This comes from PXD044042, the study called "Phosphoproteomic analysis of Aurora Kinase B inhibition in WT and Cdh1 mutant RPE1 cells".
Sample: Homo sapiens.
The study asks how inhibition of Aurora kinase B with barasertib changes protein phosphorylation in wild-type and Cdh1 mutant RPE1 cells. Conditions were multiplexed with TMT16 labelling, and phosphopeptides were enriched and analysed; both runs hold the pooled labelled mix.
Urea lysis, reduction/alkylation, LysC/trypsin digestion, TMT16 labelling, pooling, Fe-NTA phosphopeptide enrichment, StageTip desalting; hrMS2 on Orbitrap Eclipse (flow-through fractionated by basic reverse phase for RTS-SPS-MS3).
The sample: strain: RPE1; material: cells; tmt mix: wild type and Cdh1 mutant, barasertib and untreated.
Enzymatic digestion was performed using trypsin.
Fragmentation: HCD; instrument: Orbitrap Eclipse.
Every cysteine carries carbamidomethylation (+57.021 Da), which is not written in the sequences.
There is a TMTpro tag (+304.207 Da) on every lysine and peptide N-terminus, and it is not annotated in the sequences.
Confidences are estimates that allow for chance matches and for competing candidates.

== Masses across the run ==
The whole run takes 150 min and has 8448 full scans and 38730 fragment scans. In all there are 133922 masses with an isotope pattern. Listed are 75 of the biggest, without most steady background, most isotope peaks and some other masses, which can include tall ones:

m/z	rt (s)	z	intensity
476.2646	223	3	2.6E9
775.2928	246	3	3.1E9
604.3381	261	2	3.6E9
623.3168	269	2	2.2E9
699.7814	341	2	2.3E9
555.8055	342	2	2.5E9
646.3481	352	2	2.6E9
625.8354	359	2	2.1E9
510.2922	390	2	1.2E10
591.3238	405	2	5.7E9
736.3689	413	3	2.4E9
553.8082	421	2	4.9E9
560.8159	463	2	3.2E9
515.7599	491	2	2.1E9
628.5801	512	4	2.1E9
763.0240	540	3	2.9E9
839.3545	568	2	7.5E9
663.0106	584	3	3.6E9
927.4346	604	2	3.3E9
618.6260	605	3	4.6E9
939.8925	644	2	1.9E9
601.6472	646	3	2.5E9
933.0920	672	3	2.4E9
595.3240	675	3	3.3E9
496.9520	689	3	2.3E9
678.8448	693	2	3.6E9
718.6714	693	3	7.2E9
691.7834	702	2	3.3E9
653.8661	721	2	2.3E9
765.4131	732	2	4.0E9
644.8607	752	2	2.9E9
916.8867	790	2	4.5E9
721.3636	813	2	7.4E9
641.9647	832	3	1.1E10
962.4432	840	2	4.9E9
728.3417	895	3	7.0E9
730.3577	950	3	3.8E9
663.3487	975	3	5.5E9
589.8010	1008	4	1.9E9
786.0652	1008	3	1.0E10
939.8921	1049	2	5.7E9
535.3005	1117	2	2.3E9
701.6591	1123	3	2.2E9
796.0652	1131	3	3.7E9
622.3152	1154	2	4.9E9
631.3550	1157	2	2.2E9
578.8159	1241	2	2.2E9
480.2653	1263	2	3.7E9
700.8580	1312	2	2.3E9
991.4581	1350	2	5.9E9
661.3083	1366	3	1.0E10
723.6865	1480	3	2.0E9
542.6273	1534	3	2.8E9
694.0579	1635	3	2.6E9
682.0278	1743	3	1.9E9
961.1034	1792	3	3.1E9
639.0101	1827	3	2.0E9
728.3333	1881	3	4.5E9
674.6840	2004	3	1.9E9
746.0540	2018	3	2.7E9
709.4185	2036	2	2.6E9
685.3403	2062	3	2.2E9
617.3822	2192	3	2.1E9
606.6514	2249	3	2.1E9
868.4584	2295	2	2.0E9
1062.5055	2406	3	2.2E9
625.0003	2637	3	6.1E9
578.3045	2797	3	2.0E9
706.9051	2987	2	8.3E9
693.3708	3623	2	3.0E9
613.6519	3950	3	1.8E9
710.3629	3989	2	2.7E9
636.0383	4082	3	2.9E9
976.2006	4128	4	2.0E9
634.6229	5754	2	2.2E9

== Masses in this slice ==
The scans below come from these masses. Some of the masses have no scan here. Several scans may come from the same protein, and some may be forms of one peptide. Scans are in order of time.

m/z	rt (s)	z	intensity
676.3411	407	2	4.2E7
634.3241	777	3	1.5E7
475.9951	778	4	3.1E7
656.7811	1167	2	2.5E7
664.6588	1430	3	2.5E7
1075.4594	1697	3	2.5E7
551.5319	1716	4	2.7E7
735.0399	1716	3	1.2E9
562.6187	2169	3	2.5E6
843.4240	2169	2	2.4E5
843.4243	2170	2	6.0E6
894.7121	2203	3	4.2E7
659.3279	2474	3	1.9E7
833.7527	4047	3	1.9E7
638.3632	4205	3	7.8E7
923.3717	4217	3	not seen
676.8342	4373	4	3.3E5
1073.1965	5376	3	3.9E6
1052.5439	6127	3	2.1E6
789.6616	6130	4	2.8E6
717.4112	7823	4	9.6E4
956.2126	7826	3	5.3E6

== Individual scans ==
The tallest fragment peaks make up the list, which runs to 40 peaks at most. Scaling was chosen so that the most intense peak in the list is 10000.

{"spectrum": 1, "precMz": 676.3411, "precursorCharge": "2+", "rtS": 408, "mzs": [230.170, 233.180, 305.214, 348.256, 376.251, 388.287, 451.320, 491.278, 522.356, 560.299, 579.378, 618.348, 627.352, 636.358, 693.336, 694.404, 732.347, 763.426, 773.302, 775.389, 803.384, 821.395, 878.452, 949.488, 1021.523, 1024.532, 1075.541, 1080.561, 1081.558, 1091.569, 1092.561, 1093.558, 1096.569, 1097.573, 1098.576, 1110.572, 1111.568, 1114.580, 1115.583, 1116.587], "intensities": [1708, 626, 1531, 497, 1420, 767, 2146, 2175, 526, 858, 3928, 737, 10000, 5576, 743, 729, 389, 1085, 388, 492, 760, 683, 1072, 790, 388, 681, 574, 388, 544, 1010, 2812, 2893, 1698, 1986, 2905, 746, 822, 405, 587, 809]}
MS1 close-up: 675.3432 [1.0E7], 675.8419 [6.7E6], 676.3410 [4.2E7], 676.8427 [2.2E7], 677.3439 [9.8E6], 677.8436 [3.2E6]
Identified fragments: y(1) 451.32, y(2) 522.36, y(3) 579.38, y(4) 694.40, b(1) 376.25, b(2) 491.28, b(4) 773.30, y(5)-H3PO4 763.43, y(6)-H3PO4 878.45, b(3)-H3PO4 560.30, b(5)-H3PO4 732.35, b(6)-H3PO4 803.38, a(1) 348.26, precursor-H3PO4 2+ 627.35, whole tag 305.21
First choice: ADS(+79.97)DGAK
Estimated probability: 0.99
Next best: none
Source protein: Hepatoma-derived growth factor-related protein 2 (HDGFL2, Q7Z4V5)

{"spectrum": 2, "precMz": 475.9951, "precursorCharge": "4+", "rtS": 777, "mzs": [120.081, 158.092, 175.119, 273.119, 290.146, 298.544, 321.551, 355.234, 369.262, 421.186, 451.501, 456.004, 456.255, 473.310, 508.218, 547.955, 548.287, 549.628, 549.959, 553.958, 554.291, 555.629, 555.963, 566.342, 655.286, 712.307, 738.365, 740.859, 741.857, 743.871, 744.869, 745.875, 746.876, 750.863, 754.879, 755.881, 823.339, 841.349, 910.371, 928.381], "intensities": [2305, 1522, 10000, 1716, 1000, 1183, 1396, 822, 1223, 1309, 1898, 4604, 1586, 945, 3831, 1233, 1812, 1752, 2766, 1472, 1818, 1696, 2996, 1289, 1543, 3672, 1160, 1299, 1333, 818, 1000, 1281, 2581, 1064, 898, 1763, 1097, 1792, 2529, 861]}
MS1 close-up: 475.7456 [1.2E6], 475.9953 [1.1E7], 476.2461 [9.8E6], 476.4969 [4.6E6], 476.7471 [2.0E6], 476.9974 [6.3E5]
Identified fragments: y(1) 175.12, y(2) 290.15, y(3) 421.19, y(4) 508.22, y(5) 655.29, y(6) 712.31, y(7) 841.35, b(1) 2+ 369.26, b(2) 3+ 298.54, y(1)-NH3 158.09, y(2)-NH3 273.12, y(7)-H2O 823.34, y(8)-H3PO4 910.37, precursor-H3PO4 4+ 451.50, F immonium 120.08
First choice: KRS(+79.97)EGFSMDR
Estimated probability: 0.99
Next best: none
Source protein: Hepatoma-derived growth factor-related protein 2 (HDGFL2, Q7Z4V5)

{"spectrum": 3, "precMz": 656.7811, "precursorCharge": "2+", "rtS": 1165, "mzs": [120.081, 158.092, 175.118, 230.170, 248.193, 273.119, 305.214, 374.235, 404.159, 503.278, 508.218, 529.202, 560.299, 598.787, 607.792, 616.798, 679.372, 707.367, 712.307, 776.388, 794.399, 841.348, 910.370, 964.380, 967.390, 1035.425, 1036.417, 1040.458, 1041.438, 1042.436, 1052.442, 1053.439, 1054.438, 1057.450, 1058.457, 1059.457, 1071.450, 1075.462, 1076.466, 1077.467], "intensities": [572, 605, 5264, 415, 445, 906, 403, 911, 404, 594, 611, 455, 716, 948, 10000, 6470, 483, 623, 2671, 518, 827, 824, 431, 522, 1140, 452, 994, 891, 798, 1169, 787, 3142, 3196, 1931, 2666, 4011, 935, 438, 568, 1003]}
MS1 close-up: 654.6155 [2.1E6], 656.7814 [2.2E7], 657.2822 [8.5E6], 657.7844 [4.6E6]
Relative to scan 2, this peptide measures about 588.40 Da lighter. Shared peaks include scan 2's y(1), y(4), y(6) and y(7).
Identified fragments: y(1) 175.12, y(4) 508.22, y(6) 712.31, y(7) 841.35, y(1)-NH3 158.09, y(2)-NH3 273.12, y(3)-NH3 404.16, b(2)-H3PO4 503.28, b(3)-H3PO4 560.30, b(4)-H3PO4 707.37, b(5)-H3PO4 794.40, b(7)-H3PO4 1040.46, precursor-H3PO4 2+ 607.79, F immonium 120.08, whole tag 305.21
First choice: S(+79.97)EGFSMDR
Estimated probability: 0.99
Next best: none
Source protein: Hepatoma-derived growth factor-related protein 2 (HDGFL2, Q7Z4V5)

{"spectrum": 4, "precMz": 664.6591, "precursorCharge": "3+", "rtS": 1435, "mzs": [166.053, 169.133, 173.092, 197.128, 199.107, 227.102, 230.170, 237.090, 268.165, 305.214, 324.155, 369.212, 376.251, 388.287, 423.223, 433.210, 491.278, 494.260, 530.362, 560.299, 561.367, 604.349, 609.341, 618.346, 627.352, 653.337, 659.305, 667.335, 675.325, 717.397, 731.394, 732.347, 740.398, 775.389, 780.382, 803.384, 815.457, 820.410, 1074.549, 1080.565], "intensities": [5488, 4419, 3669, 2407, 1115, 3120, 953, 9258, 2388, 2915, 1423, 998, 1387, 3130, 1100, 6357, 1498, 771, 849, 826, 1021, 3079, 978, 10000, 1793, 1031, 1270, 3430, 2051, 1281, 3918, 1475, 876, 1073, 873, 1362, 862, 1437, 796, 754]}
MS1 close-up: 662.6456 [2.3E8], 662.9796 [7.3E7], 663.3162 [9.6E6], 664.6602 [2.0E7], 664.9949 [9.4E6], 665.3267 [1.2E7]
Identified fragments: y(1) 166.05, y(2) 237.09, y(4) 433.21, y(6) 659.31, b(1) 376.25, b(2) 491.28, b(7) 2+ 667.34, b(9) 2+ 780.38, y(2)-CH4SO 173.09, y(4)-CH4SO 369.21, b(3)-H3PO4 560.30, b(4)-H3PO4 675.33, b(5)-H3PO4 732.35, b(6)-H3PO4 803.38, b(7)-H3PO4 2+ 618.35, b(9)-H3PO4 2+ 731.39, internal-PV-CO 169.13, internal-PV 197.13, internal-PE-CO 199.11, internal-PE 227.10, internal-PVA 268.17, internal-PEP 324.16, internal-PEPV 423.22, internal-PEPVA 494.26, internal-KP 530.36, internal-GAK 561.37, whole tag 305.21
First choice: ADS(+79.97)DGAKPEPVAM(+15.99)
Estimated probability: 0.99
Next best: none
Source protein: Hepatoma-derived growth factor-related protein 2 (HDGFL2, Q7Z4V5)

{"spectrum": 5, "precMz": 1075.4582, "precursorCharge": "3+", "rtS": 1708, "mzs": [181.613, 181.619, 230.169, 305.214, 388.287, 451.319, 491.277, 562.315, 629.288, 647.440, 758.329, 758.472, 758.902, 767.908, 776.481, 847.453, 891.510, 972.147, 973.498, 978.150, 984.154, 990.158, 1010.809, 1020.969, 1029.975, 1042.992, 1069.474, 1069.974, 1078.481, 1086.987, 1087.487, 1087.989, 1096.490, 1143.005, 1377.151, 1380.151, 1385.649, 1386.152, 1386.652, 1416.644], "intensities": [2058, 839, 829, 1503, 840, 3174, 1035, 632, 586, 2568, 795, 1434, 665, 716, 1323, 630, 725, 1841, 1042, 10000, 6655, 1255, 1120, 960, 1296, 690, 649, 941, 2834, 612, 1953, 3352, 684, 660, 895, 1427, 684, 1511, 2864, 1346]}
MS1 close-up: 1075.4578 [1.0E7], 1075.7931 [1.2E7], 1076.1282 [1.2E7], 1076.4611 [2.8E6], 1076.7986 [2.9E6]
Identified fragments: y(1) 451.32, y(3) 647.44, y(4) 776.48, y(5) 891.51, b(2) 491.28, b(3) 562.32, b(5) 847.45, y(4)-H2O 758.47, b(7)-H3PO4 973.50, whole tag 305.21
First choice: GEAERGS(+79.97)GGS(+79.97)S(+79.97)GDELREDDEPVK
Estimated probability: 0.75
Next best: none
Source protein: Hepatoma-derived growth factor-related protein 2 (HDGFL2, Q7Z4V5), if the peptide is right

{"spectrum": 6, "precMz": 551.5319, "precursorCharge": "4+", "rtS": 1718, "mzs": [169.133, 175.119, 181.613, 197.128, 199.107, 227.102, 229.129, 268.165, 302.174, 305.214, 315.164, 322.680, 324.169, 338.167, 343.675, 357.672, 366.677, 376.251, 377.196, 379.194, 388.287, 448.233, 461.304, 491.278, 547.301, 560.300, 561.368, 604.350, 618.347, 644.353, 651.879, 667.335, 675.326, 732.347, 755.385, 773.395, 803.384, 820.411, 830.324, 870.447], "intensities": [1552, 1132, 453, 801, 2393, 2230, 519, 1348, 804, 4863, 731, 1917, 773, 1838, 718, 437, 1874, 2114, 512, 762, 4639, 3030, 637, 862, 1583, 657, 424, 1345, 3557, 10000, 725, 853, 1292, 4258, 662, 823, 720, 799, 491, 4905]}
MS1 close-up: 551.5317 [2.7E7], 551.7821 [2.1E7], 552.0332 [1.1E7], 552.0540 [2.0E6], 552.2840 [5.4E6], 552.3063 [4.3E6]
Compared with scan 4, this peptide measures about 211.14 Da heavier. Shared peaks include scan 4's b(1), b(2) and b(7) 2+. Shifted by that mass: that scan's y(1) to 377.20 (y(3) here), y(2) to 448.23 (y(4) here), y(4) to 644.35 (y(6) here), y(6) to 870.45 (y(8) here).
Identified fragments: y(1) 175.12, y(3) 377.20, y(4) 448.23, y(5) 547.30, y(6) 644.35, y(6) 2+ 322.68, y(7) 773.40, y(8) 870.45, y(9) 2+ 651.88, b(1) 376.25, b(2) 491.28, b(5) 830.32, b(7) 2+ 667.34, y(2)-NH3 229.13, y(7)-H2O 755.39, b(3)-H3PO4 560.30, b(4)-H3PO4 675.33, b(5)-H3PO4 732.35, b(6)-H3PO4 803.38, b(7)-H3PO4 2+ 618.35, internal-PV-CO 169.13, internal-PV 197.13, internal-PE-CO 199.11, internal-PE 227.10, internal-PVA 268.17, internal-GAK 561.37, whole tag 305.21
First choice: ADS(+79.97)DGAKPEPVAMAR
Estimated probability: 0.99
Next best: none
Source protein: Hepatoma-derived growth factor-related protein 2 (HDGFL2, Q7Z4V5)

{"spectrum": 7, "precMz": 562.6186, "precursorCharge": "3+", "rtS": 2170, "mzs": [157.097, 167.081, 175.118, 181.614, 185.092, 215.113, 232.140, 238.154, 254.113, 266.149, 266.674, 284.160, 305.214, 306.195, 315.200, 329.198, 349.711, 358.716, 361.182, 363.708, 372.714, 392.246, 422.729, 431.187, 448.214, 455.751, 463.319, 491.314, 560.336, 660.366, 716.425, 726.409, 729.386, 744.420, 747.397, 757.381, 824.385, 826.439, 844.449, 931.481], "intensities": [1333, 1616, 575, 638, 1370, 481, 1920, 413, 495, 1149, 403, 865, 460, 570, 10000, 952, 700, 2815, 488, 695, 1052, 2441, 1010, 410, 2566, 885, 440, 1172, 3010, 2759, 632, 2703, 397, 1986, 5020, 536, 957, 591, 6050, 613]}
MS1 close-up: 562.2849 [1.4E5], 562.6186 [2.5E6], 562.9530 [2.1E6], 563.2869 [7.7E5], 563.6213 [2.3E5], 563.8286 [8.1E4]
Identified fragments: y(1) 175.12, y(2) 232.14, y(3) 361.18, y(4) 448.21, y(6) 660.37, y(7) 747.40, y(8) 844.45, y(8) 2+ 422.73, y(9) 931.48, b(1) 392.25, b(2) 491.31, y(2)-NH3 215.11, y(4)-NH3 431.19, y(7)-H2O 729.39, y(8)-H2O 826.44, b(3)-H3PO4 560.34, b(5)-H3PO4 744.42, b(5)-H2O 824.39, a(2) 463.32, internal-PS-CO 157.10, internal-PS-H2O 167.08, internal-PS 185.09, internal-PSV-H2O 266.15, internal-PSV 284.16, whole tag 305.21
First choice: SVS(+79.97)PSPSVLSEGR
Estimated probability: 0.99
Next best: none
Source protein: Calcium-dependent secretion activator 2 (CADPS2, Q86UW7)

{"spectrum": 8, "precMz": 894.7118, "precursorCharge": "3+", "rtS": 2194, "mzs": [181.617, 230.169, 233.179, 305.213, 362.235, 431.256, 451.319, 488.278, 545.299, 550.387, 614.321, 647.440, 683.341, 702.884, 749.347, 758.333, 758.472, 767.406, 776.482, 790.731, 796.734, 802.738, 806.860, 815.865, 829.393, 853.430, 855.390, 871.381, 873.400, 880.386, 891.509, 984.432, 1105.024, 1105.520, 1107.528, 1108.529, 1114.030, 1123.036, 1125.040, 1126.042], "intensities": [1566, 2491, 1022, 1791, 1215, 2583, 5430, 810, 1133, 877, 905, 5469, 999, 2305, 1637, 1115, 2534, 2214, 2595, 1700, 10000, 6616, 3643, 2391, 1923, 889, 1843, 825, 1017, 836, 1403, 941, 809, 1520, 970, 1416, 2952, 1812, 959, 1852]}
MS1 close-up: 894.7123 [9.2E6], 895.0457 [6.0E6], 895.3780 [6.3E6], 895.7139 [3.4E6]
Identified fragments: y(1) 451.32, y(2) 550.39, y(3) 647.44, y(4) 776.48, y(5) 891.51, y(9) 2+ 702.88, y(10) 2+ 767.41, y(12) 2+ 853.43, b(1) 362.24, y(4)-H2O 758.47, b(2)-H3PO4 431.26, b(3)-H3PO4 488.28, b(4)-H3PO4 545.30, whole tag 305.21
First choice: GS(+79.97)GGS(+79.97)S(+79.97)GDELREDDEPVK
Estimated probability: 0.98
Next best: none
Source protein: Hepatoma-derived growth factor-related protein 2 (HDGFL2, Q7Z4V5)

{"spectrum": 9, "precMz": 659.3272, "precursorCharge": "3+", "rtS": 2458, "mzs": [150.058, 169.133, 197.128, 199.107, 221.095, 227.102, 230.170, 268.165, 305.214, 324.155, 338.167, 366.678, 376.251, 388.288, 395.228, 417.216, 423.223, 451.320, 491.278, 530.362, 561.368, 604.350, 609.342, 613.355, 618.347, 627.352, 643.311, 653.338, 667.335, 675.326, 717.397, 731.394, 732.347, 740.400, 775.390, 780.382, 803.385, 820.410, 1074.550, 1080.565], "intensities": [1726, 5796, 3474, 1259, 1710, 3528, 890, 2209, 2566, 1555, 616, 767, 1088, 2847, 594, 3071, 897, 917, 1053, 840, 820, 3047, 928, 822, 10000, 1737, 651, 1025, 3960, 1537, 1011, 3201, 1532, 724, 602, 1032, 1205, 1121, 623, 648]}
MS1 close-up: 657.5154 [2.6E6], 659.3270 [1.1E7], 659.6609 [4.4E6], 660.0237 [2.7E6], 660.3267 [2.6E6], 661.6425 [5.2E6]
Relative to scan 4, this peptide measures about 16.00 Da lighter. Shared peaks include that scan's b(1), b(2), b(7) 2+ and b(9) 2+. Shifted by that mass: that scan's y(1) to 150.06, y(2) to 221.10, y(4) to 417.22, y(6) to 643.31.
Identified fragments: y(1) 150.06, y(2) 221.10, y(4) 417.22, y(6) 643.31, b(1) 376.25, b(2) 491.28, b(7) 2+ 667.34, b(9) 2+ 780.38, b(4)-H3PO4 675.33, b(5)-H3PO4 732.35, b(6)-H3PO4 803.39, b(7)-H3PO4 2+ 618.35, b(9)-H3PO4 2+ 731.39, internal-PV-CO 169.13, internal-PV 197.13, internal-PE-CO 199.11, internal-PE 227.10, internal-PVA 268.17, internal-PEP 324.16, internal-PEPV 423.22, internal-KP 530.36, internal-GAK 561.37, whole tag 305.21
First choice: ADS(+79.97)DGAKPEPVAM
Estimated probability: 0.99
Next best: none
Source protein: Hepatoma-derived growth factor-related protein 2 (HDGFL2, Q7Z4V5)

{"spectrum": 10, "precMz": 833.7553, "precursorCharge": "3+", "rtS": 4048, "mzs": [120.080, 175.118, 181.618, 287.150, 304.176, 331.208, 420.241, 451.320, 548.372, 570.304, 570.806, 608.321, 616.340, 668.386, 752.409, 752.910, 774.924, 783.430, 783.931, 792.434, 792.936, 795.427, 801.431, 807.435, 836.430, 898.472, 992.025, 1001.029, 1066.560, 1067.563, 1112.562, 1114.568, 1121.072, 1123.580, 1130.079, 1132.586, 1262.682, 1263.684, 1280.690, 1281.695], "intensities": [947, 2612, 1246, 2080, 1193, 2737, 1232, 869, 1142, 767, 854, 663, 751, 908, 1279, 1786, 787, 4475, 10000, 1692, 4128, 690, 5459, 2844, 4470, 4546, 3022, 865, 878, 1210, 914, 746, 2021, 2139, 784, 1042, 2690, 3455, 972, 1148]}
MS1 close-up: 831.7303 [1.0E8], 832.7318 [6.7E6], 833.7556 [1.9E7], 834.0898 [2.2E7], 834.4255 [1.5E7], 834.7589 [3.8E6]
Identified fragments: y(1) 175.12, y(3) 331.21, y(6) 616.34, y(9) 898.47, b(1) 420.24, b(3) 608.32, b(5) 836.43, b(7) 2+ 570.30, y(11)-H3PO4 1066.56, y(13)-H3PO4 1262.68, y(15)-H3PO4 2+ 783.43, b(11)-H3PO4 2+ 752.41, internal-FR 304.18, F immonium 120.08, b(7) 2+ isotope 570.81, b(11)-H3PO4 2+ isotope 752.91, y(13)-H3PO4 isotope 1263.68
First choice: DTSLDFRPVVS(+79.97)PANGVEGVR
Estimated probability: 0.99
Next best: none
Source protein: RING finger protein 214 (RNF214, Q8ND24)

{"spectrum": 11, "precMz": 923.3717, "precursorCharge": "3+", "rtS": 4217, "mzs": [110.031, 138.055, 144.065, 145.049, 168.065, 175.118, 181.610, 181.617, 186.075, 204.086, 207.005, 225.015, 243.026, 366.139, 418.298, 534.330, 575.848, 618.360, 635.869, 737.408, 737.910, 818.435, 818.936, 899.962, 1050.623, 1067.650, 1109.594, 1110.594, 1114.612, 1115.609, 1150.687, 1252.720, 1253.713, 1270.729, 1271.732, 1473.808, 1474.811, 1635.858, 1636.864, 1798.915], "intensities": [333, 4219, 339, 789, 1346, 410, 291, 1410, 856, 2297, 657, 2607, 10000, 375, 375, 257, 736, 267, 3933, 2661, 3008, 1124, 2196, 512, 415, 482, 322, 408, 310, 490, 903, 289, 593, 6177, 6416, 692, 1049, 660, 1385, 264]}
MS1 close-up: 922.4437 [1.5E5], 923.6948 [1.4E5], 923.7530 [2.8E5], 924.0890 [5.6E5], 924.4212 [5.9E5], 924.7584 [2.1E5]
Identified fragments: -
First choice: unassigned

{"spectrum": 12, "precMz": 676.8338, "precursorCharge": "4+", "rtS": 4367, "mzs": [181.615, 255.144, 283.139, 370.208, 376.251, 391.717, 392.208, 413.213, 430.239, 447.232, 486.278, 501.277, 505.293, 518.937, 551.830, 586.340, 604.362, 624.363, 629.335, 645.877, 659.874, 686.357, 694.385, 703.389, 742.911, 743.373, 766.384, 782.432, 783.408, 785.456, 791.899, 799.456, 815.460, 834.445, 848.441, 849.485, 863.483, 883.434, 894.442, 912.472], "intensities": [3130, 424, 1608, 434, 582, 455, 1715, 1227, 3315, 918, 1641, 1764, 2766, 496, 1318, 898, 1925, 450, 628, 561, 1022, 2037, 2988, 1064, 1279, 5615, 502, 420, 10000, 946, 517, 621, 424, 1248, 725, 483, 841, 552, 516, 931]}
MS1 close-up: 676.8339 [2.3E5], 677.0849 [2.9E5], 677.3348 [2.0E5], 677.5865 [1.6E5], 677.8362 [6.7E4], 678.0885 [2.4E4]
Identified fragments: y(4) 430.24, y(5) 501.28, y(6) 629.34, y(7) 686.36, y(8) 783.41, y(8) 2+ 392.21, b(1) 376.25, b(2) 505.29, b(3) 604.36, b(8) 2+ 551.83, y(4)-NH3 413.21, y(8)-NH3 766.38, y(9)-NH3 894.44, y(9)-H2O 2+ 447.23, b(6)-H2O 815.46, b(10)-H3PO4 2+ 659.87, b(11)-H3PO4 2+ 743.37, b(12)-H3PO4 2+ 791.90, b(13)-H3PO4 2+ 848.44, b(14)-H3PO4 2+ 912.47, internal-QPG 283.14
First choice: AEVASALRS(+79.97)FS(+79.97)PLQPGQAPTGR
Estimated probability: 0.65
Next best: AEVAS(+79.97)ALRSFS(+79.97)PLQPGQAPTGR 0.30
The peaks do not settle the modification site.
Source protein: Autophagy-related protein 9A (ATG9A, Q7Z3C6)

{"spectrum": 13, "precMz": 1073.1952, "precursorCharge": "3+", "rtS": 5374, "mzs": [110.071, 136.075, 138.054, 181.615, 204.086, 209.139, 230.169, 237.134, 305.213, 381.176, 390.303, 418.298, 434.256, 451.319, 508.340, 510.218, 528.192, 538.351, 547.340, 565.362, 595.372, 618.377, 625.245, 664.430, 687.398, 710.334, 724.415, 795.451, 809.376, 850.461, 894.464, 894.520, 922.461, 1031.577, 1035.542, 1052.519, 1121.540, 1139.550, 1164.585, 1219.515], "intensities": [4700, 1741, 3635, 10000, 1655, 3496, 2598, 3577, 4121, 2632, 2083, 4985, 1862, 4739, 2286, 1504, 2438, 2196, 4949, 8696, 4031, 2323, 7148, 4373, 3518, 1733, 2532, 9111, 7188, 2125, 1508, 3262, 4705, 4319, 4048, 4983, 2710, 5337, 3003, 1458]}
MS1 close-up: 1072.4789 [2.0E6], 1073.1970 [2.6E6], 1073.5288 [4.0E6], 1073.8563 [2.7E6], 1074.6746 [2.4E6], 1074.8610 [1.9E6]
Identified fragments: y(1) 451.32, y(2) 538.35, y(3) 595.37, y(4) 724.42, y(5) 795.45, y(6) 894.52, y(7) 1031.58, b(1) 418.30, b(2) 547.34, b(3) 618.38, b(4)-H3PO4 687.40, b(5)-H3PO4 850.46, b(7)-H3PO4 1052.52, b(8)-H3PO4 1139.55, b(8)-H2O 1219.52, a(1) 390.30, internal-VH-CO 209.14, internal-VH 237.13, internal-PPGE 381.18, internal-PPGEE 510.22, internal-PGEED 528.19, internal-PPGEED 625.25, H immonium 110.07, Y immonium 136.08, whole tag 305.21
First choice: LEAS(+79.97)YSDSPPGEEDLLVHVAEGSK
Estimated probability: 0.70
Next best: LEASYS(+79.97)DSPPGEEDLLVHVAEGSK 0.25
The peaks do not settle the modification site.
Source protein: Autophagy-related protein 9A (ATG9A, Q7Z3C6)

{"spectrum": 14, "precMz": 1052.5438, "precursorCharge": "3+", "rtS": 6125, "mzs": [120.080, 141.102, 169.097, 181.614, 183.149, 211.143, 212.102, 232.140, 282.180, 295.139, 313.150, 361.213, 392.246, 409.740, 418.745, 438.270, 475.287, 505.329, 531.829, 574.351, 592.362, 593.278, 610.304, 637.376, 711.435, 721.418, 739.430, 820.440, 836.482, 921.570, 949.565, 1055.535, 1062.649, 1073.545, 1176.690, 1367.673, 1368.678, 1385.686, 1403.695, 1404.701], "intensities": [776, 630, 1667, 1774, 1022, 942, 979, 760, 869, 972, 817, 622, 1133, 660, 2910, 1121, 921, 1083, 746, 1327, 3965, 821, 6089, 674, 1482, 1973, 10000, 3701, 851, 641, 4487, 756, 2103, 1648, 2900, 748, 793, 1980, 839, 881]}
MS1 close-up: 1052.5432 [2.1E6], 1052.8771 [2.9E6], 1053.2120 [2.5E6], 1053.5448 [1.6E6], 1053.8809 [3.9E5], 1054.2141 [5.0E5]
Identified fragments: y(2) 232.14, y(6) 610.30, y(8) 820.44, b(1) 392.25, b(2) 505.33, b(3) 592.36, b(4) 739.43, b(5) 836.48, b(6) 949.57, b(7) 1062.65, b(8) 1176.69, y(6)-NH3 593.28, y(11)-H3PO4 1073.55, y(14)-H3PO4 1385.69, b(3)-H2O 574.35, b(4)-H2O 721.42, a(4) 711.44, a(6) 921.57, internal-PA-CO 141.10, internal-PA 169.10, internal-PI-CO 183.15, internal-PI 211.14, internal-NP 212.10, internal-PAL 282.18, internal-SQP-H2O 295.14, internal-SQP 313.15, internal-PILN 438.27, F immonium 120.08
First choice: SLSFPILNPALSQPSQPSS(+79.97)PLPGSHGR
Estimated probability: 0.85
Next best: SLSFPILNPALSQPSQPS(+79.97)SPLPGSHGR 0.10
The peaks do not settle the modification site.
Source protein: RING finger protein 214 (RNF214, Q8ND24)

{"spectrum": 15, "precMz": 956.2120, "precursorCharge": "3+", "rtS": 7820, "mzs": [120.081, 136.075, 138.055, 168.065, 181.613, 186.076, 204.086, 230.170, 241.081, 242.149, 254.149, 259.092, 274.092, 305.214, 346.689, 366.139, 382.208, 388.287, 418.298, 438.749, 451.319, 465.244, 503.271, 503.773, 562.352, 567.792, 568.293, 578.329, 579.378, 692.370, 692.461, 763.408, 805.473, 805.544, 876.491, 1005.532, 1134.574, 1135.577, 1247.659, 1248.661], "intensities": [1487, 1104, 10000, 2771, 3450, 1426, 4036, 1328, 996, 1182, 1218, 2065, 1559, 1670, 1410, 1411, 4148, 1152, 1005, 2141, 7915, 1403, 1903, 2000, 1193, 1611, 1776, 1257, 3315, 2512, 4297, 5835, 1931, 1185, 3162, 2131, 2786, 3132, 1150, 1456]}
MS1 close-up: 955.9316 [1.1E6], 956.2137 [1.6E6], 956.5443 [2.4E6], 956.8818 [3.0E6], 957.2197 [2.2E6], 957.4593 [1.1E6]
Identified fragments: y(1) 451.32, y(2) 579.38, y(3) 692.46, y(4) 805.54, b(1) 465.24, b(2) 578.33, b(3) 692.37, b(4) 763.41, b(5) 876.49, b(6) 1005.53, b(7) 1134.57, b(8) 1247.66, y(2)-NH3 562.35, whole tag 305.21, b(7) isotope 1135.58, b(8) isotope 1248.66
First choice: CLNALEELGTLQVTSQILQK
Estimated probability: 0.99
Next best: none
Source protein: Hepatoma-derived growth factor-related protein 2 (HDGFL2, Q7Z4V5)

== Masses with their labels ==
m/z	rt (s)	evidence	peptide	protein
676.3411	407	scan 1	ADS(+79.97)DGAK	HDGFL2
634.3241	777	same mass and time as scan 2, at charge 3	KRS(+79.97)EGFSMDR	HDGFL2
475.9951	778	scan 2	KRS(+79.97)EGFSMDR	HDGFL2
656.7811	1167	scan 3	S(+79.97)EGFSMDR	HDGFL2
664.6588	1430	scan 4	ADS(+79.97)DGAKPEPVAM(+15.99)	HDGFL2
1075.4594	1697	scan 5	GEAERGS(+79.97)GGS(+79.97)S(+79.97)GDELREDDEPVK (uncertain)	HDGFL2, if the peptide is right
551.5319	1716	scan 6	ADS(+79.97)DGAKPEPVAMAR	HDGFL2
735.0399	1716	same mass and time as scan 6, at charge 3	ADS(+79.97)DGAKPEPVAMAR	HDGFL2
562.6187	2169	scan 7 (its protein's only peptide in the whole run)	SVS(+79.97)PSPSVLSEGR	CADPS2 (rests on one peptide)
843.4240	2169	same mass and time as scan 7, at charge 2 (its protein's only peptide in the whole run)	SVS(+79.97)PSPSVLSEGR	CADPS2 (rests on one peptide)
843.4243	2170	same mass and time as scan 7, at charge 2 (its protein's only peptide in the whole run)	SVS(+79.97)PSPSVLSEGR	CADPS2 (rests on one peptide)
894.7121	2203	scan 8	GS(+79.97)GGS(+79.97)S(+79.97)GDELREDDEPVK	HDGFL2
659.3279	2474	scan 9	ADS(+79.97)DGAKPEPVAM	HDGFL2
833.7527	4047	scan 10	DTSLDFRPVVS(+79.97)PANGVEGVR	RNF214
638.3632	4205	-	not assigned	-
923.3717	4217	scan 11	not assigned	-
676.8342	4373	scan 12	AEVASALRS(+79.97)FS(+79.97)PLQPGQAPTGR (site uncertain)	ATG9A
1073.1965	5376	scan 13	LEAS(+79.97)YSDSPPGEEDLLVHVAEGSK (site uncertain)	ATG9A
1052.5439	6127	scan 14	SLSFPILNPALSQPSQPSS(+79.97)PLPGSHGR (site uncertain)	RNF214
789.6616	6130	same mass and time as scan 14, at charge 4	SLSFPILNPALSQPSQPSS(+79.97)PLPGSHGR (site uncertain)	RNF214
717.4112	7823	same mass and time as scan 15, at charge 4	CLNALEELGTLQVTSQILQK	HDGFL2
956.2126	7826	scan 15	CLNALEELGTLQVTSQILQK	HDGFL2

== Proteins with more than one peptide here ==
- Scans 1, 2, 3, 4, 6, 8, 9 and 15: 7 peptides of Hepatoma-derived growth factor-related protein 2 (HDGFL2, Q7Z4V5). These scans cover residues 238-252, 365-382, 452-461 and 496-515 of its 671 residues. Scan 5 may belong here too.
- Scans 10 and 14: 2 peptides of RING finger protein 214 (RNF214, Q8ND24). These scans cover residues 166-185 and 483-509 of its 703 residues.
- Scans 12 and 13: 2 peptides of Autophagy-related protein 9A (ATG9A, Q7Z3C6). These scans cover residues 11-34 and 646-667 of its 839 residues.